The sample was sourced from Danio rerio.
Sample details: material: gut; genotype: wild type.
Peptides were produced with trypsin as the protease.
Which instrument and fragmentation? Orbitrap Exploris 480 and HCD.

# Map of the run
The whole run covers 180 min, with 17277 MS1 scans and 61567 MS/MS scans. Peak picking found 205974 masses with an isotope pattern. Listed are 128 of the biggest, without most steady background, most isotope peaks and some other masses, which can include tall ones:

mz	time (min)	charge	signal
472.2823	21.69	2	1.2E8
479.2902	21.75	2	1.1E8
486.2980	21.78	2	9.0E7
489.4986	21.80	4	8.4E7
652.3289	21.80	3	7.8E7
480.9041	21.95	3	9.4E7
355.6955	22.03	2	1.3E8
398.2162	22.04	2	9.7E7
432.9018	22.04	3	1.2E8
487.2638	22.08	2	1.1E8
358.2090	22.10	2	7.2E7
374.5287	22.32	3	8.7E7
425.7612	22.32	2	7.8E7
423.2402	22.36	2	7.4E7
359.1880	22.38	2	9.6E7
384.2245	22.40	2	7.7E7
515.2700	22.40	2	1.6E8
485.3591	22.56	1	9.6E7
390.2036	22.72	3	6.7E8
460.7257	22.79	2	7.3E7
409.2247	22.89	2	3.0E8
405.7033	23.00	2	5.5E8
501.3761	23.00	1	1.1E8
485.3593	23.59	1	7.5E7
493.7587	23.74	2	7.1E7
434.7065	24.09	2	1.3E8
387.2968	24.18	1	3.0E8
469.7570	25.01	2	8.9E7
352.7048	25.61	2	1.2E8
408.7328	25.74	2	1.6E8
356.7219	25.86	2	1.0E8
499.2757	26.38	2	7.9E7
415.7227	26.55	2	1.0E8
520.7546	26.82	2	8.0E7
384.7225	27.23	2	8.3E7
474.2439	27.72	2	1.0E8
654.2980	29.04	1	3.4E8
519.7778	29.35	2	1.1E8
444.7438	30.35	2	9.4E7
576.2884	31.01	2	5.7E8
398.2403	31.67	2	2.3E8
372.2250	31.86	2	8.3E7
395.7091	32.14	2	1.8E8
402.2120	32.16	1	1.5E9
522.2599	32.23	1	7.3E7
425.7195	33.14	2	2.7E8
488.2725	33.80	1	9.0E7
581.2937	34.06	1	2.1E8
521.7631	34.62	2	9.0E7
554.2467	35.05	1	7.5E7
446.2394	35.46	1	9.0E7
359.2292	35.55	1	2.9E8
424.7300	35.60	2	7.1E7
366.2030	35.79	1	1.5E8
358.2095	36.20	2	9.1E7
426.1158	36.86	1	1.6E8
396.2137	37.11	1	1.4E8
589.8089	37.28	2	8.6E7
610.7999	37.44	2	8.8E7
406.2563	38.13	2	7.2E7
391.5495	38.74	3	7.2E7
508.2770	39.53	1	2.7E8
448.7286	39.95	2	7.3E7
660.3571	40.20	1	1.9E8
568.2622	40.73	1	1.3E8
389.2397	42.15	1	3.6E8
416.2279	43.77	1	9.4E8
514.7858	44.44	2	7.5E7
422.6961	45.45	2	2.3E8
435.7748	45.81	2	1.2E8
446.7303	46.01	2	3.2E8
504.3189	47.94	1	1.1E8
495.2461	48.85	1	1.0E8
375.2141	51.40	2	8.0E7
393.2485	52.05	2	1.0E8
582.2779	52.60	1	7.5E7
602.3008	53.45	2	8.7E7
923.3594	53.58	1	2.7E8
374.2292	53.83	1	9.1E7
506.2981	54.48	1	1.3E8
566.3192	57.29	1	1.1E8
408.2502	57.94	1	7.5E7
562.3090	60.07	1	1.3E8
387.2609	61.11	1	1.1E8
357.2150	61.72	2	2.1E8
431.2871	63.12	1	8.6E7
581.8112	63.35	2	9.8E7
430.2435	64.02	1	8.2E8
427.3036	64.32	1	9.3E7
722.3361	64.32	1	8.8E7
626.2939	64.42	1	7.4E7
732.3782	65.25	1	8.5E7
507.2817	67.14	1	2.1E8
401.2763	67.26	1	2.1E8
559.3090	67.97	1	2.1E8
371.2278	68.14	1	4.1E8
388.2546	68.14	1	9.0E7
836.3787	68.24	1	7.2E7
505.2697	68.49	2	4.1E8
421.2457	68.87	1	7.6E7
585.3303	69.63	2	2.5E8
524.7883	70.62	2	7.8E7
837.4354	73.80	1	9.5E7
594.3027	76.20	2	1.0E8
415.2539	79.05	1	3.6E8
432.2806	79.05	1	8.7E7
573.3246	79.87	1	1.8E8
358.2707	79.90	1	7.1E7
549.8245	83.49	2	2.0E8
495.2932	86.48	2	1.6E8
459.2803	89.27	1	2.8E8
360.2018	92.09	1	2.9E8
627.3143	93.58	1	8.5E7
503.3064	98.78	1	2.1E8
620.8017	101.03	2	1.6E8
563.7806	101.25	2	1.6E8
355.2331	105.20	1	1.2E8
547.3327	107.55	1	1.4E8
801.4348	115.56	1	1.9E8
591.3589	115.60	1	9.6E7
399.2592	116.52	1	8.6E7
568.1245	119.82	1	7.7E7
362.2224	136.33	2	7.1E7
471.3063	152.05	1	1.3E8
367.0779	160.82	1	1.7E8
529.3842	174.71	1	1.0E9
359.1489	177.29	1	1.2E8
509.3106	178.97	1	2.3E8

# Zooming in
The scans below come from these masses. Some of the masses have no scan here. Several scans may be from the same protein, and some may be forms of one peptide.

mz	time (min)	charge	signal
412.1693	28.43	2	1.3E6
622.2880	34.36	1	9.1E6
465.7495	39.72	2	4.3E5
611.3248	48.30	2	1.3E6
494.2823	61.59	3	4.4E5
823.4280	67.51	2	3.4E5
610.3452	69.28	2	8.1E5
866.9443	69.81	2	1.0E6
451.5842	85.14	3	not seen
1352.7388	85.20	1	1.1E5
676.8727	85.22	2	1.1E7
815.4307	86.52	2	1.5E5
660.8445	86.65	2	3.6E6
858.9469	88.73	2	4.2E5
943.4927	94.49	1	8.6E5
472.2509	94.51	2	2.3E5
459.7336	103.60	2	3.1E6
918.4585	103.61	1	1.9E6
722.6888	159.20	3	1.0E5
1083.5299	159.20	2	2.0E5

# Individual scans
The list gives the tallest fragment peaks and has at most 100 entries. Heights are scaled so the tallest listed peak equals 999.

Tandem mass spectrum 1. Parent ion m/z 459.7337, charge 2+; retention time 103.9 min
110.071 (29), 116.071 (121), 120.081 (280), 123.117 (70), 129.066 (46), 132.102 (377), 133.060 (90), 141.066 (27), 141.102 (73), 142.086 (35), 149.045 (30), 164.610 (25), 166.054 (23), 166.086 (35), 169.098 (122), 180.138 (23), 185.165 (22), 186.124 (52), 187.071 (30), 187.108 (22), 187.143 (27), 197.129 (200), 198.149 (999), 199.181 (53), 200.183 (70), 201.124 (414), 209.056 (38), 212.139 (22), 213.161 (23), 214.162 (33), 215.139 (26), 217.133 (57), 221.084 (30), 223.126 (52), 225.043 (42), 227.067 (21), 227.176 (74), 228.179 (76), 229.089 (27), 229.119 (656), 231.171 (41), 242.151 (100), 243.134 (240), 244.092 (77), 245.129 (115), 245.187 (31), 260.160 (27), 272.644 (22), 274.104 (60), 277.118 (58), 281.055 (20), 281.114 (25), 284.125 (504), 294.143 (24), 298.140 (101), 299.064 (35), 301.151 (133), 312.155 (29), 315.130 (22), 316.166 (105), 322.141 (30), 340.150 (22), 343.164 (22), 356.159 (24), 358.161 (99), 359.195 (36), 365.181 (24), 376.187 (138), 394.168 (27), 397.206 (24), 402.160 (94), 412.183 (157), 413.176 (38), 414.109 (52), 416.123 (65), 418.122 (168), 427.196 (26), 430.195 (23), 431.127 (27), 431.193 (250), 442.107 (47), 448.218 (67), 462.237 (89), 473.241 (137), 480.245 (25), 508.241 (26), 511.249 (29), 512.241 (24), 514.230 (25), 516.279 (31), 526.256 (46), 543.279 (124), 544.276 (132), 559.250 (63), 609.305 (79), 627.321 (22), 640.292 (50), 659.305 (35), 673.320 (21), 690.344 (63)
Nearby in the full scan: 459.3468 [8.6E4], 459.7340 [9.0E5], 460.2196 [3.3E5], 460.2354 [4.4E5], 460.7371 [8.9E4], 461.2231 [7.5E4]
Rank 1: VEFPADQL
How sure: 98%
Could also be: nothing close
Peak annotations: 132.102 y1; 260.160 y2; 543.279 y5; 690.344 y6; 229.119 b2; 376.187 b3; 473.241 b4; 544.276 b5; 659.305 b6; 242.151 y2-H2O; 243.134 y2-NH3; 358.161 y3-NH3; 673.320 y6-NH3; 201.124 a2; 516.279 a5; 284.125 int PAD; 315.130 int ADQ; 316.166 int FPA; 412.183 int PADQ; 431.193 int FPAD; 120.081 F immonium

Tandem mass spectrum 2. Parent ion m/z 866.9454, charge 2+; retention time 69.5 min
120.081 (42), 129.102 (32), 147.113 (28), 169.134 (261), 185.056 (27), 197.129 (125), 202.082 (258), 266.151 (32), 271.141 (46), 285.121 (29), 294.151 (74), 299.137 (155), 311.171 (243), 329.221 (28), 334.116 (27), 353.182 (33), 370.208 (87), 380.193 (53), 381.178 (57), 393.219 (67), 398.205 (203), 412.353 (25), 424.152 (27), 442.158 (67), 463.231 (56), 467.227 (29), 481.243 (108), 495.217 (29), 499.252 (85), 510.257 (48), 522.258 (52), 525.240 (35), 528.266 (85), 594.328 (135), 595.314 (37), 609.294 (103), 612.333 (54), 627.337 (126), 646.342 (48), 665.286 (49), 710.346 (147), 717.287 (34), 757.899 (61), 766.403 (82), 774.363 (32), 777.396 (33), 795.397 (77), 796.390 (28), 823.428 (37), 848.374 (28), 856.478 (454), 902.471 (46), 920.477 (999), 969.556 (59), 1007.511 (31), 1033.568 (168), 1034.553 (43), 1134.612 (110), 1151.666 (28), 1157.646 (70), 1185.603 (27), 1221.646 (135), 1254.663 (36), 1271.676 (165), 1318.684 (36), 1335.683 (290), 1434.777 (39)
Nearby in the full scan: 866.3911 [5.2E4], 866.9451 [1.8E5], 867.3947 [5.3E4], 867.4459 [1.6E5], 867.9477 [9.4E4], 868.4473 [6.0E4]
Rank 1: SNPVNSTIPITSEVM(+15.99)K
How sure: 99%
Could also be: nothing close
Peak annotations: 147.113 y1; 294.151 y2; 393.219 y3; 522.258 y4; 609.294 y5; 710.346 y6; 823.428 y7; 920.477 y8; 1033.568 y9; 1134.612 y10; 1221.646 y11; 1335.683 y12; 1434.777 y13; 766.403 y14^2; 202.082 b2; 299.137 b3; 398.205 b4; 129.102 y1-H2O; 329.221 y3-CH4SO; 646.342 y6-CH4SO; 856.478 y8-CH4SO; 902.471 y8-H2O; 1157.646 y11-CH4SO; 757.899 y14-NH3^2; 185.056 b2-NH3; 380.193 b4-H2O; 381.178 b4-NH3; 495.217 b5-NH3; 795.397 b8-H2O; 796.390 b8-NH3; 271.141 a3; 370.208 a4; 169.134 int PV-CO; 197.129 int PV; 311.171 int NPV; 499.252 int PVNST; 528.266 int PITSE; 627.337 int PITSEV

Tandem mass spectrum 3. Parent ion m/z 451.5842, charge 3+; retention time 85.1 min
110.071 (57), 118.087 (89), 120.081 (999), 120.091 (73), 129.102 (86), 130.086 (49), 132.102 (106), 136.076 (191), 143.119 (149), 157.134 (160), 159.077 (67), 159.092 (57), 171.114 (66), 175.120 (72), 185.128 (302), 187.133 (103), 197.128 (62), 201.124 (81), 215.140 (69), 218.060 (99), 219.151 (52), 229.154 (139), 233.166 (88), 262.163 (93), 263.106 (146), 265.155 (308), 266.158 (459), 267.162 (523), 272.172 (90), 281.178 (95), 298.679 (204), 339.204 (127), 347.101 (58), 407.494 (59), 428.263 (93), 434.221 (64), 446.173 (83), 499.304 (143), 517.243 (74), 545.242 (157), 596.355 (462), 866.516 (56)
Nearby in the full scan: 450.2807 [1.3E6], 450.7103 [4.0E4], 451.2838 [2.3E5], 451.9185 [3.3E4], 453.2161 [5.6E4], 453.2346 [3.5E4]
Rank 1: GC(+57.02)EVVVIPAGVPR
How sure: 99%
Could also be: nothing close
Peak annotations: 175.120 y1; 272.172 y2; 428.263 y4; 499.304 y5; 596.355 y6; 298.679 y6^2; 218.060 b2; 347.101 b3; 446.173 b4; 545.242 b5; 517.243 a5; 339.204 int IPAG

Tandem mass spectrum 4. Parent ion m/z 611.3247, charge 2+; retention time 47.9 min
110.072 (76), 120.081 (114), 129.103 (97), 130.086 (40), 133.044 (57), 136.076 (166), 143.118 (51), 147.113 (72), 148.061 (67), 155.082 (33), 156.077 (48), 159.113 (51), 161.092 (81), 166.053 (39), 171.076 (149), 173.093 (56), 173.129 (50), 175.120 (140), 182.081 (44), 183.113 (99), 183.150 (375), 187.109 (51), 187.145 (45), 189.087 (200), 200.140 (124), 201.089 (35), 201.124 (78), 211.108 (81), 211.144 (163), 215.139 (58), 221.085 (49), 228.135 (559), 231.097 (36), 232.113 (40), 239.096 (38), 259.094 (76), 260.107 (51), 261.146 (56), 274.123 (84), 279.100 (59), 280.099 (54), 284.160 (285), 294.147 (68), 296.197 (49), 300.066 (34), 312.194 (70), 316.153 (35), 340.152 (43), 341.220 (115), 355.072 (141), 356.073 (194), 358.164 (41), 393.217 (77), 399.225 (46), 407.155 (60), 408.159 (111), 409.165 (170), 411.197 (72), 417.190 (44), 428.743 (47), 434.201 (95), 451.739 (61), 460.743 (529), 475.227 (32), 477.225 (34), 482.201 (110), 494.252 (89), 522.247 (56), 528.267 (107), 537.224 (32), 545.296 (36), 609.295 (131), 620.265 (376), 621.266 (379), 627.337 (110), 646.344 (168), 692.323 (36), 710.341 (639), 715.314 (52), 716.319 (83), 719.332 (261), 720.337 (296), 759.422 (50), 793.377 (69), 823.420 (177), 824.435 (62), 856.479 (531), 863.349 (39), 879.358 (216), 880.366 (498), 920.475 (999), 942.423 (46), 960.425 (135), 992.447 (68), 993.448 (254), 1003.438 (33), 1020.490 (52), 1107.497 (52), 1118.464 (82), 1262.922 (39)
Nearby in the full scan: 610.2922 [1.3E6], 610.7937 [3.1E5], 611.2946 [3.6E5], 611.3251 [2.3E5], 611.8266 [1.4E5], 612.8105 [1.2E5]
Against scan 2, the neutral mass is about 511.24 Da lighter. The peaks in common include that scan's y1, y2, y3, y5, y6, y7 and y8.
Rank 1: STIPITSEVM(+15.99)K
How sure: 99%
Could also be: nothing close
Peak annotations: 147.113 y1; 294.147 y2; 393.217 y3; 609.295 y5; 710.341 y6; 823.420 y7; 920.475 y8; 460.743 y8^2; 189.087 b2; 399.225 b4; 129.103 y1-H2O; 130.086 y1-NH3; 545.296 y5-CH4SO; 646.344 y6-CH4SO; 692.323 y6-H2O; 759.422 y7-CH4SO; 856.479 y8-CH4SO; 428.743 y8-CH4SO^2; 451.739 y8-H2O^2; 171.076 b2-H2O; 284.160 b3-H2O; 161.092 a2; 312.194 int TIP; 316.153 int SEV; 528.267 int PITSE; 627.337 int PITSEV

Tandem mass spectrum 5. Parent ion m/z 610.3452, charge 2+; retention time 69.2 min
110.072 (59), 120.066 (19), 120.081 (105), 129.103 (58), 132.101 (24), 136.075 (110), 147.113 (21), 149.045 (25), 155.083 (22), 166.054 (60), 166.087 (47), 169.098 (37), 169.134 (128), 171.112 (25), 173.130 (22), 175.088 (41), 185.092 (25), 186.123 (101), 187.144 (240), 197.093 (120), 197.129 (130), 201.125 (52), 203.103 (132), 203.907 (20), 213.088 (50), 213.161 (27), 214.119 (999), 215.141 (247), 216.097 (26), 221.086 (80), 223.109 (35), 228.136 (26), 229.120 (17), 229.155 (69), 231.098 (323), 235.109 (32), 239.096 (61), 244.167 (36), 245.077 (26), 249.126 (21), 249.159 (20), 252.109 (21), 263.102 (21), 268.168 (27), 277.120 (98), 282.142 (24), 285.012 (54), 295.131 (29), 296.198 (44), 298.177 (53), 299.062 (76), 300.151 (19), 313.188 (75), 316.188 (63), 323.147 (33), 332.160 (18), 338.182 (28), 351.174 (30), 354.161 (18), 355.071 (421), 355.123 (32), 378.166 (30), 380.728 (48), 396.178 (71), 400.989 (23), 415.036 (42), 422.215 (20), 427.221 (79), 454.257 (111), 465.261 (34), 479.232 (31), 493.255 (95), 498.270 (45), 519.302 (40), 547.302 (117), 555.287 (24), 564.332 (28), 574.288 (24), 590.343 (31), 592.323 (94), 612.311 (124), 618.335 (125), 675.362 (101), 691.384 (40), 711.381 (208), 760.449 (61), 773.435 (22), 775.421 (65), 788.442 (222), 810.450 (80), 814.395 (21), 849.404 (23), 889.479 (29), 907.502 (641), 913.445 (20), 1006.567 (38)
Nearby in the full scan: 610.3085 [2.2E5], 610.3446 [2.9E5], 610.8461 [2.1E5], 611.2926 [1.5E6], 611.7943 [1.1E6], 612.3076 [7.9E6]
Rank 1: VNVPVVGGHAGIT
How sure: 99%
Could also be: nothing close
Peak annotations: 120.066 y1; 498.270 y5; 555.287 y6; 612.311 y7; 711.381 y8; 810.450 y9; 907.502 y10; 454.257 y10^2; 1006.567 y11; 214.119 b2; 313.188 b3; 215.141 y2-H2O; 197.093 b2-NH3; 186.123 a2; 252.109 int GGH; 296.198 int VPV; 323.147 int GGHA; 547.302 int PVVGGH; 110.072 H immonium

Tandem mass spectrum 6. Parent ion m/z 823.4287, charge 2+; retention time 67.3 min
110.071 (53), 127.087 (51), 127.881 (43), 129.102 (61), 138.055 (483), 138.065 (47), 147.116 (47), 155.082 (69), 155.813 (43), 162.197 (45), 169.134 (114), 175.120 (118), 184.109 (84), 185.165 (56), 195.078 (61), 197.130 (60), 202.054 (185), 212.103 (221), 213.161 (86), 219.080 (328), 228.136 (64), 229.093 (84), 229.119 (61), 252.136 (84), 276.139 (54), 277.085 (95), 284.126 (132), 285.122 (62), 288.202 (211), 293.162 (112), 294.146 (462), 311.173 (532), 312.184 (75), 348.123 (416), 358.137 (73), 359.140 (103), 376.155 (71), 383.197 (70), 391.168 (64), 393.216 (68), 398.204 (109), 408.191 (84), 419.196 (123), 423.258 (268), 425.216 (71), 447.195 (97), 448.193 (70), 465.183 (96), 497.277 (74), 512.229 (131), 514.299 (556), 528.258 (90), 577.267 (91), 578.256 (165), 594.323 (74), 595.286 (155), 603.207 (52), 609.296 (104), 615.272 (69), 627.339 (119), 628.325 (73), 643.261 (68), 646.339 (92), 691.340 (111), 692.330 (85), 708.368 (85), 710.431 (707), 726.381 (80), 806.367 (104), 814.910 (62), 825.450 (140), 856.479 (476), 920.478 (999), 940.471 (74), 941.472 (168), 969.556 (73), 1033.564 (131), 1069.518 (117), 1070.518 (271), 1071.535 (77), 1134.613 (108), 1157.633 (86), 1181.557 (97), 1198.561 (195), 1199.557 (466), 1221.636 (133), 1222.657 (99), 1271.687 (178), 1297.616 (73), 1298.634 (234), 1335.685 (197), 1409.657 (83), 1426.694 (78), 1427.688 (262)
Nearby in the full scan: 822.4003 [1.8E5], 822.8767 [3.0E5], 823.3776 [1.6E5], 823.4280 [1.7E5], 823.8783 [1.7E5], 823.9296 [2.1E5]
Relative to scan 2, the neutral mass is about 87.03 Da lighter. The peaks in common include scan 2's y2, y3, y5, y8, y9, y10, y11 and y12. Shifted by that mass: scan 2's b3 to 212.103 (b2 here), b4 to 311.173 (b3 here).
Rank 1: NPVNSTIPITSEVM(+15.99)K
How sure: 99%
Could also be: nothing close
Peak annotations: 147.116 y1; 294.146 y2; 393.216 y3; 609.296 y5; 920.478 y8; 1033.564 y9; 1134.613 y10; 1221.636 y11; 1335.685 y12; 212.103 b2; 311.173 b3; 425.216 b4; 726.381 b7; 129.102 y1-H2O; 276.139 y2-H2O; 646.339 y6-CH4SO; 692.330 y6-H2O; 856.479 y8-CH4SO; 1271.687 y12-CH4SO; 195.078 b2-NH3; 293.162 b3-H2O; 408.191 b4-NH3; 595.286 b6-H2O; 708.368 b7-H2O; 184.109 a2; 814.910 p-NH3^2; 376.155 int EVM(+15.99); 398.204 int PVNS; 627.339 int PITSEV

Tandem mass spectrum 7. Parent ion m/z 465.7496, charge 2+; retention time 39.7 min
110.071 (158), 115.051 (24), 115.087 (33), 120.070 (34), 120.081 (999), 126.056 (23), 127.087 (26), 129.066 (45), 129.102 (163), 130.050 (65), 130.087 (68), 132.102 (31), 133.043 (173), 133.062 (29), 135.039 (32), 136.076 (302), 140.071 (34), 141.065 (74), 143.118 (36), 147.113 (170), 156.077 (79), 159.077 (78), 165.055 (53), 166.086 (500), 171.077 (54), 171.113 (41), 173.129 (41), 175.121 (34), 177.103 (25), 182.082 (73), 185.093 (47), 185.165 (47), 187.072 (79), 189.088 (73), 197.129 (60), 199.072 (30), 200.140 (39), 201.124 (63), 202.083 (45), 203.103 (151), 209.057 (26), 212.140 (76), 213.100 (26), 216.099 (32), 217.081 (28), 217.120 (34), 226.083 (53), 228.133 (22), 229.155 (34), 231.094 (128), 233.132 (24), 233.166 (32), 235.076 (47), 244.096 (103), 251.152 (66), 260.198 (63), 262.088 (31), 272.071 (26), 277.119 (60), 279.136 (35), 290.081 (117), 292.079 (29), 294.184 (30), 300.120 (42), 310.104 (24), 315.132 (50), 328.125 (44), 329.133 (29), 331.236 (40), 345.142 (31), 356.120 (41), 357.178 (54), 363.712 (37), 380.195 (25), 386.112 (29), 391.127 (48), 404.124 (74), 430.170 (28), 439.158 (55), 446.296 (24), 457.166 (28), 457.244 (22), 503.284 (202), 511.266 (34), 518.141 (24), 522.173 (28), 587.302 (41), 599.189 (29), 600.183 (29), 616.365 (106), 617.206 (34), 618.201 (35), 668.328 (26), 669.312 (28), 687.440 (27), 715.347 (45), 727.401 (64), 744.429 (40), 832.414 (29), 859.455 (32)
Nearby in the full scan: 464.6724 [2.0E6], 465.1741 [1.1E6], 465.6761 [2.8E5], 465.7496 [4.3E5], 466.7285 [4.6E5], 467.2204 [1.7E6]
Rank 1: ADQLGDALK
How sure: 99%
Could also be: nothing close
Peak annotations: 147.113 y1; 260.198 y2; 331.236 y3; 503.284 y5; 616.365 y6; 744.429 y7; 859.455 y8; 187.072 b2; 315.132 b3; 129.102 y1-H2O; 130.087 y1-NH3; 727.401 y7-NH3; 363.712 y7-H2O^2; 159.077 a2

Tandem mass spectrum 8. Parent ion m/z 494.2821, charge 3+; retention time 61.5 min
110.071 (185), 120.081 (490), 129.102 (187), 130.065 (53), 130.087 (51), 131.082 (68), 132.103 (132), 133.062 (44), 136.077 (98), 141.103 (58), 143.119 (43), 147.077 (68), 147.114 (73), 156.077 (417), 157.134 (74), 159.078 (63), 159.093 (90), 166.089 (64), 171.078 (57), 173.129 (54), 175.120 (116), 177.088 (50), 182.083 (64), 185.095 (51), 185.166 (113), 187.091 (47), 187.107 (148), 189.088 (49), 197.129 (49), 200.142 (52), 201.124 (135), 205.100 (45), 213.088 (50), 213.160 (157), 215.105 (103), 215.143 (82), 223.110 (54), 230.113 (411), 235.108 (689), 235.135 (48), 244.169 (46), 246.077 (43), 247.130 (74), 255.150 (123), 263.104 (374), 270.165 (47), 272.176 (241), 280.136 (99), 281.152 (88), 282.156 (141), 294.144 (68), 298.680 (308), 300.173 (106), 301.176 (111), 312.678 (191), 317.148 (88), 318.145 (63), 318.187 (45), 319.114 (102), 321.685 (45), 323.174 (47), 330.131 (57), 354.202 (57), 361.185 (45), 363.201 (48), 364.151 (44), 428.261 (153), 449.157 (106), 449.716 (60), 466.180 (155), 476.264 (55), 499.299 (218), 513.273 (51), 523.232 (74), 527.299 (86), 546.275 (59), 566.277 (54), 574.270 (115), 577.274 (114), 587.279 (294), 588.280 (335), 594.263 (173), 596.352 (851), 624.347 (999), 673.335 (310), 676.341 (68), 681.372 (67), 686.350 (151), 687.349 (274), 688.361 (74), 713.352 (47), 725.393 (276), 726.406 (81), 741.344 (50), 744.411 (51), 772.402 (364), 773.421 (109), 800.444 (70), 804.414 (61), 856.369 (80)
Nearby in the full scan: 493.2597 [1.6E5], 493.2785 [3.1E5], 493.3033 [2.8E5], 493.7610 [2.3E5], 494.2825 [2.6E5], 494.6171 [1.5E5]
Relative to scan 3, the neutral mass is about 128.09 Da heavier. Shared peaks include scan 3's y1, y2, y4, y5, y6 and y6^2. Shifted by that mass: scan 3's b4 to 574.270 (b5 here), b5 to 673.335 (b6 here).
Rank 1: KGC(+57.02)EVVVIPAGVPR
How sure: 99%
Could also be: nothing close
Peak annotations: 175.120 y1; 272.176 y2; 428.261 y4; 499.299 y5; 596.352 y6; 298.680 y6^2; 574.270 b5; 673.335 b6; 772.402 b7; 527.299 b10^2; 255.150 y2-NH3; 546.275 a5; 744.411 a7

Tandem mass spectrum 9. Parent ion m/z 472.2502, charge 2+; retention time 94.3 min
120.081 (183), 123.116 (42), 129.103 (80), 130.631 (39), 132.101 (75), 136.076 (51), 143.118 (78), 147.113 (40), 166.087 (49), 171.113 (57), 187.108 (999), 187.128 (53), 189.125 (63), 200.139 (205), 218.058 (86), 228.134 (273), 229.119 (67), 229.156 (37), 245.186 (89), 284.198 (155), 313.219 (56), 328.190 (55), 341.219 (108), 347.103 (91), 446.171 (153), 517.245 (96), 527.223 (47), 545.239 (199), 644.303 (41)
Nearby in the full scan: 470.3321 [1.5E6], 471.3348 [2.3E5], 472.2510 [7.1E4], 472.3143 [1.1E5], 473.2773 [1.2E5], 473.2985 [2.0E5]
Against scan 3, the neutral mass is about 409.24 Da lighter. Shared peaks include that scan's b2, b3, b4 and b5. Moved by the same mass: scan 3's y6 to 187.108 (y2 here).
Rank 1: GC(+57.02)EVVVIPA
How sure: 99%
Could also be: nothing close
Peak annotations: 187.108 y2; 218.058 b2; 347.103 b3; 446.171 b4; 545.239 b5; 644.303 b6; 527.223 b5-H2O; 517.245 a5; 229.119 int EV

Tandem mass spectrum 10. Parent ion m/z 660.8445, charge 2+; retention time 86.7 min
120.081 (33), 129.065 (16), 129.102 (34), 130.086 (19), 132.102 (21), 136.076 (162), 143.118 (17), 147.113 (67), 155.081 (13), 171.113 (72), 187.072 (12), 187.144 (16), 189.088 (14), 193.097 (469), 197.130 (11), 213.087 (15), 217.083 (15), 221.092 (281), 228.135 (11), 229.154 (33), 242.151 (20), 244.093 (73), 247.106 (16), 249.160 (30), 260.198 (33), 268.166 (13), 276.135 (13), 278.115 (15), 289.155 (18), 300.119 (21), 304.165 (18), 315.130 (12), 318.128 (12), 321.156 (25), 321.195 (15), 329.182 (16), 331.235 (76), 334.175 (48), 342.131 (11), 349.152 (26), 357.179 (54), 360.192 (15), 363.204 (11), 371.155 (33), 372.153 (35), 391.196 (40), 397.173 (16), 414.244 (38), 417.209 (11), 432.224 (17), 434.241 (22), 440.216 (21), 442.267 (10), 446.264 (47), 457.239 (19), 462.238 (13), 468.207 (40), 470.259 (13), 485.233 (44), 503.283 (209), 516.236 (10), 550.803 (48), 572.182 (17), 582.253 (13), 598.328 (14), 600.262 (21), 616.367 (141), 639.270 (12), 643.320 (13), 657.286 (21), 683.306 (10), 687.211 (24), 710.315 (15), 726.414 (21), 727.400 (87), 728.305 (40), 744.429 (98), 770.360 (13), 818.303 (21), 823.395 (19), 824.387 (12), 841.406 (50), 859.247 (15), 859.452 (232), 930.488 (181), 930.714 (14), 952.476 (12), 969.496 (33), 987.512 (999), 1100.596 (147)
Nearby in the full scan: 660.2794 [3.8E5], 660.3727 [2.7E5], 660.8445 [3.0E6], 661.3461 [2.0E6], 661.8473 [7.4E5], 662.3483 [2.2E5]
Compared with scan 7, the neutral mass is about 390.19 Da heavier. Shared peaks include that scan's y1, y2, y3, y5, y6, y7 and y8.
Rank 1: GYIGADQLGDALK
How sure: 99%
Could also be: nothing close
Peak annotations: 147.113 y1; 260.198 y2; 331.235 y3; 446.264 y4; 503.283 y5; 616.367 y6; 744.429 y7; 859.452 y8; 930.488 y9; 987.512 y10; 1100.596 y11; 550.803 y11^2; 221.092 b2; 334.175 b3; 391.196 b4; 462.238 b5; 129.102 y1-H2O; 130.086 y1-NH3; 726.414 y7-H2O; 727.400 y7-NH3; 457.239 y9-NH3^2; 969.496 y10-H2O; 193.097 a2; 363.204 a4; 434.241 a5; 129.065 int GA; 143.118 int IG-CO; 171.113 int IG; 187.072 int AD; 242.151 int QL; 244.093 int DQ; 315.130 int ADQ; 357.179 int DQL; 372.153 int GADQ; 136.076 Y immonium

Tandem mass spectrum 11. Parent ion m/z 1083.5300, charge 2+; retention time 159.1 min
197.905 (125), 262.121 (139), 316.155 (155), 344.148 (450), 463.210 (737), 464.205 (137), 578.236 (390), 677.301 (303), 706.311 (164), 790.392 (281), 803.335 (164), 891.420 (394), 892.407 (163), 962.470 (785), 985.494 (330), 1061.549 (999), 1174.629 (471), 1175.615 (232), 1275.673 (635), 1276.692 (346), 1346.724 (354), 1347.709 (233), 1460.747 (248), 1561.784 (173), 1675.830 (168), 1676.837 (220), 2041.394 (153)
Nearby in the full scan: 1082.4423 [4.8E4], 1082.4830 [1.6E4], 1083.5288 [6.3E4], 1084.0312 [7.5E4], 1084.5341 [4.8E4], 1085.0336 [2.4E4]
Rank 1: DDLFNTNATIVATLVDGC(+57.02)AR
How sure: 99%
Could also be: nothing close
Peak annotations: 463.210 y4; 578.236 y5; 677.301 y6; 790.392 y7; 891.420 y8; 962.470 y9; 1061.549 y10; 1174.629 y11; 1275.673 y12; 1346.724 y13; 1460.747 y14; 1561.784 y15; 1675.830 y16; 344.148 b3; 706.311 b6; 803.335 b7-NH3; 316.155 a3; 262.121 int FN; 1676.837 y16+i

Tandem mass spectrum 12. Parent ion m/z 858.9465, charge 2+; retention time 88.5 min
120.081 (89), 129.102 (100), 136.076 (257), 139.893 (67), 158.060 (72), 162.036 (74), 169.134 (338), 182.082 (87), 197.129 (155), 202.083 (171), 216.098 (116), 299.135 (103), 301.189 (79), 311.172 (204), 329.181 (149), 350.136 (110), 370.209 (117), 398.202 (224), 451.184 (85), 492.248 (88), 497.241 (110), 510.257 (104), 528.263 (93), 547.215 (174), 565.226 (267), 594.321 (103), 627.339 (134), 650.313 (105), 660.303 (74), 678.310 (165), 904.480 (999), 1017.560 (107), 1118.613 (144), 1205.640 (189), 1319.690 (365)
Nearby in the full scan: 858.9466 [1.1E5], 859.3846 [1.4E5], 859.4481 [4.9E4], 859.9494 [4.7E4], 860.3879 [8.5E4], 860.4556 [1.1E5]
Relative to scan 2, this peptide measures about 16.00 Da lighter. The peaks in common include scan 2's b2, b3 and b4. Shifted by that mass: that scan's y8 to 904.480, y9 to 1017.560, y10 to 1118.613, y11 to 1205.640, y12 to 1319.690.
Rank 1: SNPVNSTIPITSEVMK
How sure: 90%
Could also be: nothing close
Peak annotations: 904.480 y8; 1017.560 y9; 1118.613 y10; 1205.640 y11; 1319.690 y12; 202.083 b2; 299.135 b3; 398.202 b4; 129.102 y1-H2O; 594.321 y11-H2O^2; 370.209 a4; 169.134 int PV-CO; 197.129 int PV; 311.172 int NPV; 528.263 int PITSE; 627.339 int PITSEV

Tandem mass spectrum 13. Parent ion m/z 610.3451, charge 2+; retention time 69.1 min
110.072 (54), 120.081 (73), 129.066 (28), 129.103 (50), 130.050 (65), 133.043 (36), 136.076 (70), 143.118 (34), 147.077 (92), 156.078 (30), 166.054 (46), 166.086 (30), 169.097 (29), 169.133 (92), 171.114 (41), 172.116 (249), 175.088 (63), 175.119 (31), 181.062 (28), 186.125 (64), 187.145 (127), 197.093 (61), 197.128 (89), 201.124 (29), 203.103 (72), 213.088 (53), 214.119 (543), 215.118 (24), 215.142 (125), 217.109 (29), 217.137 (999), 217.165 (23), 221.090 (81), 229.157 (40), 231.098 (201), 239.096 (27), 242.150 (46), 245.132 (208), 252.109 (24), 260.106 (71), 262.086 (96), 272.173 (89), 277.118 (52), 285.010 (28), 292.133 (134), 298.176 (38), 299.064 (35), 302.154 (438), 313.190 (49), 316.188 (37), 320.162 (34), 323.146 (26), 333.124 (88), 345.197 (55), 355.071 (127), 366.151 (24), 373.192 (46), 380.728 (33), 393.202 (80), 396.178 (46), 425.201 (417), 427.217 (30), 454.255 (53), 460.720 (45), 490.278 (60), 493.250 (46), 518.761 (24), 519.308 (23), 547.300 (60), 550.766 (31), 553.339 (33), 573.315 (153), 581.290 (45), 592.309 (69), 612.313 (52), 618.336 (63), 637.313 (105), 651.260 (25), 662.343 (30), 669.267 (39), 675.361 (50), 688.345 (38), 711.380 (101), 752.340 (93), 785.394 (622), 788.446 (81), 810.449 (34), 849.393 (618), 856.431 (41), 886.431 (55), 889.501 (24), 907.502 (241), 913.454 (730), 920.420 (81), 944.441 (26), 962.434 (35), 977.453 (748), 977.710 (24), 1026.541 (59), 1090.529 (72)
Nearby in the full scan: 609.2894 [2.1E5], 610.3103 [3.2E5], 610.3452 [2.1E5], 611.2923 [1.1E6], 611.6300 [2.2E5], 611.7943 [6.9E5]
The same precursor as scan 5 and at about the same time. Recurring here: scan 5's b2, b3, y7, y8, y9, y10 and y10^2.
Rank 1: VNVPVVGGHAGIT
How sure: 50%
Could also be: another sequence or form (prob. 50%)
Peak annotations: 612.313 y7; 711.380 y8; 810.449 y9; 907.502 y10; 454.255 y10^2; 214.119 b2; 313.190 b3; 215.142 y2-H2O; 197.093 b2-NH3; 186.125 a2; 110.072 H immonium

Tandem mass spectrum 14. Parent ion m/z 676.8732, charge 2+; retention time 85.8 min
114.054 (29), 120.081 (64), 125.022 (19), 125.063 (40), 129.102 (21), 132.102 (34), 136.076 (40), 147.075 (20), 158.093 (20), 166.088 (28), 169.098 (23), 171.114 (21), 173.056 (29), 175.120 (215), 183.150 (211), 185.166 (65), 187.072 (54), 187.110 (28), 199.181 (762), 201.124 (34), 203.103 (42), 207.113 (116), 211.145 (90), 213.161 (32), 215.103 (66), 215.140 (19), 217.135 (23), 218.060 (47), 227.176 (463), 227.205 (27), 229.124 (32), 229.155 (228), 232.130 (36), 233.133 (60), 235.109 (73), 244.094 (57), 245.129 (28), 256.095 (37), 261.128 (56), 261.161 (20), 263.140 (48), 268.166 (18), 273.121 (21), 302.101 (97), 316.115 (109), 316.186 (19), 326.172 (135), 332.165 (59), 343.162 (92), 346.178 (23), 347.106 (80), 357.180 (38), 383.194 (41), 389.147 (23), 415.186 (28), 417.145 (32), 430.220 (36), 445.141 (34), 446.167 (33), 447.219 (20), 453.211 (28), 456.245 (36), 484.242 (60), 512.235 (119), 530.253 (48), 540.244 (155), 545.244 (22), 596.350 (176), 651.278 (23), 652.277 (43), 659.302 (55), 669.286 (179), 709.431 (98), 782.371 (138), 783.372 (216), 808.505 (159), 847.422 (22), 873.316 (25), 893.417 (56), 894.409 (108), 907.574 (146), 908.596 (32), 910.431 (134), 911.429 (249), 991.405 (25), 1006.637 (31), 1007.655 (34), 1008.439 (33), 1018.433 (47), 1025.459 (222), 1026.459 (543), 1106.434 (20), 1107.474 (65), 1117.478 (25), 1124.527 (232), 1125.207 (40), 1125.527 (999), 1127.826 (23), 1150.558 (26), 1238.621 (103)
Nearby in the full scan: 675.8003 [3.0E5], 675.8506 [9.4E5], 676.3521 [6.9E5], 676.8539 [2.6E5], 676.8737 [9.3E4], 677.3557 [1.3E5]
Same neutral mass as scan 3, in a different charge state. The peaks in common include that scan's b2, b3, b4, b5, y1 and y6.
Rank 1: GC(+57.02)EVVVIPAGVPR
How sure: 90%
Could also be: nothing close
Peak annotations: 175.120 y1; 596.350 y6; 709.431 y7; 808.505 y8; 907.574 y9; 1006.637 y10; 218.060 b2; 347.106 b3; 446.167 b4; 545.244 b5; 158.093 y1-NH3
Probably mixed in: IIVDQLESYDR, 2+, precursor 675.85. Ions: 227.176 b2; 453.211 y3; 540.244 y4; 669.286 y5; 782.371 y6; 910.431 y7; 1025.459 y8; 1124.527 y9

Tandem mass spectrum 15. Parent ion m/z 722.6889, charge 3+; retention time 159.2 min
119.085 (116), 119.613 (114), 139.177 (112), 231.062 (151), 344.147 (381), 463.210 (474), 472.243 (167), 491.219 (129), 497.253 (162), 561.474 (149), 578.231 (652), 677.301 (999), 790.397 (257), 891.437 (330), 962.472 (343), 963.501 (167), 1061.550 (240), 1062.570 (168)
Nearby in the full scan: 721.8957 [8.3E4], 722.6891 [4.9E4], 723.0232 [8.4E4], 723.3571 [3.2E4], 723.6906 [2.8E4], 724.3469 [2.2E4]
The same neutral mass as scan 11, at another charge and at about the same time. The peaks in common include scan 11's b3, y4, y5, y6, y7, y8, y9 and y10.
Rank 1: DDLFNTNATIVATLVDGC(+57.02)AR
How sure: 99%
Could also be: nothing close
Peak annotations: 463.210 y4; 578.231 y5; 677.301 y6; 790.397 y7; 891.437 y8; 962.472 y9; 1061.550 y10; 231.062 b2; 344.147 b3; 491.219 b4

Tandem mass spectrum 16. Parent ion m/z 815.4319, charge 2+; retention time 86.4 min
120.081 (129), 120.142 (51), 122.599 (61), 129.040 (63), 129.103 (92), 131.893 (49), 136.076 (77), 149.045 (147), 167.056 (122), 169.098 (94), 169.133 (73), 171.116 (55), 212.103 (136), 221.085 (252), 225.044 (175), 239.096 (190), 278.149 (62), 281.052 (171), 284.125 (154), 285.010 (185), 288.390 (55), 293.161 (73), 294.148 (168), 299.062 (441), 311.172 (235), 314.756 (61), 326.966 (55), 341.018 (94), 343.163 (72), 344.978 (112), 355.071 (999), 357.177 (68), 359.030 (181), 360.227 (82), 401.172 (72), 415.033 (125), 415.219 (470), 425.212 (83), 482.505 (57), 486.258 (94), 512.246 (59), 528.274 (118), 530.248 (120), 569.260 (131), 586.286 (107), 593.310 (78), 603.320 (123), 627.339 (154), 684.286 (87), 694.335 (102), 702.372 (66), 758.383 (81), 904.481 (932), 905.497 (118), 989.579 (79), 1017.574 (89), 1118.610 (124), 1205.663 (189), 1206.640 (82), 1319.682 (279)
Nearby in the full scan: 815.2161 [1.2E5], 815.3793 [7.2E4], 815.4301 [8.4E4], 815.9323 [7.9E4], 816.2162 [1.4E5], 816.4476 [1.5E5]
Against scan 6, the neutral mass is about 15.99 Da lighter. Recurring here: that scan's b2, b3 and b4. Shifted by that mass: that scan's y2 to 278.149, y8 to 904.481, y9 to 1017.574, y10 to 1118.610, y11 to 1205.663.
Rank 1: NPVNSTIPITSEVMK
How sure: 99%
Could also be: nothing close
Peak annotations: 278.149 y2; 694.335 y6; 904.481 y8; 1017.574 y9; 1118.610 y10; 1205.663 y11; 603.320 y11^2; 1319.682 y12; 212.103 b2; 311.172 b3; 425.212 b4; 512.246 b5; 129.103 y1-H2O; 293.161 b3-H2O; 294.148 b3-NH3

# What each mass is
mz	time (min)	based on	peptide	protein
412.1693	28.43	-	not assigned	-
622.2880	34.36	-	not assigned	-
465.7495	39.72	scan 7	ADQLGDALK	mdh2
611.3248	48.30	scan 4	STIPITSEVM(+15.99)K	mdh2
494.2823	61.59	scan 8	KGC(+57.02)EVVVIPAGVPR	mdh2
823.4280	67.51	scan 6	NPVNSTIPITSEVM(+15.99)K	mdh2
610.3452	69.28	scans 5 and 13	VNVPVVGGHAGIT	mdh2
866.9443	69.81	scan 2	SNPVNSTIPITSEVM(+15.99)K	mdh2
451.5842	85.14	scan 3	GC(+57.02)EVVVIPAGVPR	mdh2
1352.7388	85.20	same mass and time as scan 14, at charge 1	GC(+57.02)EVVVIPAGVPR	mdh2
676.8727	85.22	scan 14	GC(+57.02)EVVVIPAGVPR	mdh2
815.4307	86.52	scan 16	NPVNSTIPITSEVMK	mdh2
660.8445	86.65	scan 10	GYIGADQLGDALK	mdh2
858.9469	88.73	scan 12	SNPVNSTIPITSEVMK	mdh2
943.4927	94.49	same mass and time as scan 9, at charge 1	GC(+57.02)EVVVIPA	mdh2
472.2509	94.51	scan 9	GC(+57.02)EVVVIPA	mdh2
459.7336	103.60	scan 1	VEFPADQL	mdh2
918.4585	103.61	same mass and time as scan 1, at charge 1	VEFPADQL	mdh2
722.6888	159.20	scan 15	DDLFNTNATIVATLVDGC(+57.02)AR	mdh2
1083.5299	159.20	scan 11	DDLFNTNATIVATLVDGC(+57.02)AR	mdh2

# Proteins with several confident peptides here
- Scans 1, 2, 3, 4, 5, 6, 7, 8, 9, 10, 11, 12, 14, 15 and 16: 11 peptides of Malate dehydrogenase (mdh2, Q7T334). These scans cover residues 78-103, 110-129, 140-155, 191-203 and 215-222 of its 337 residues. Scan 13 may belong here too.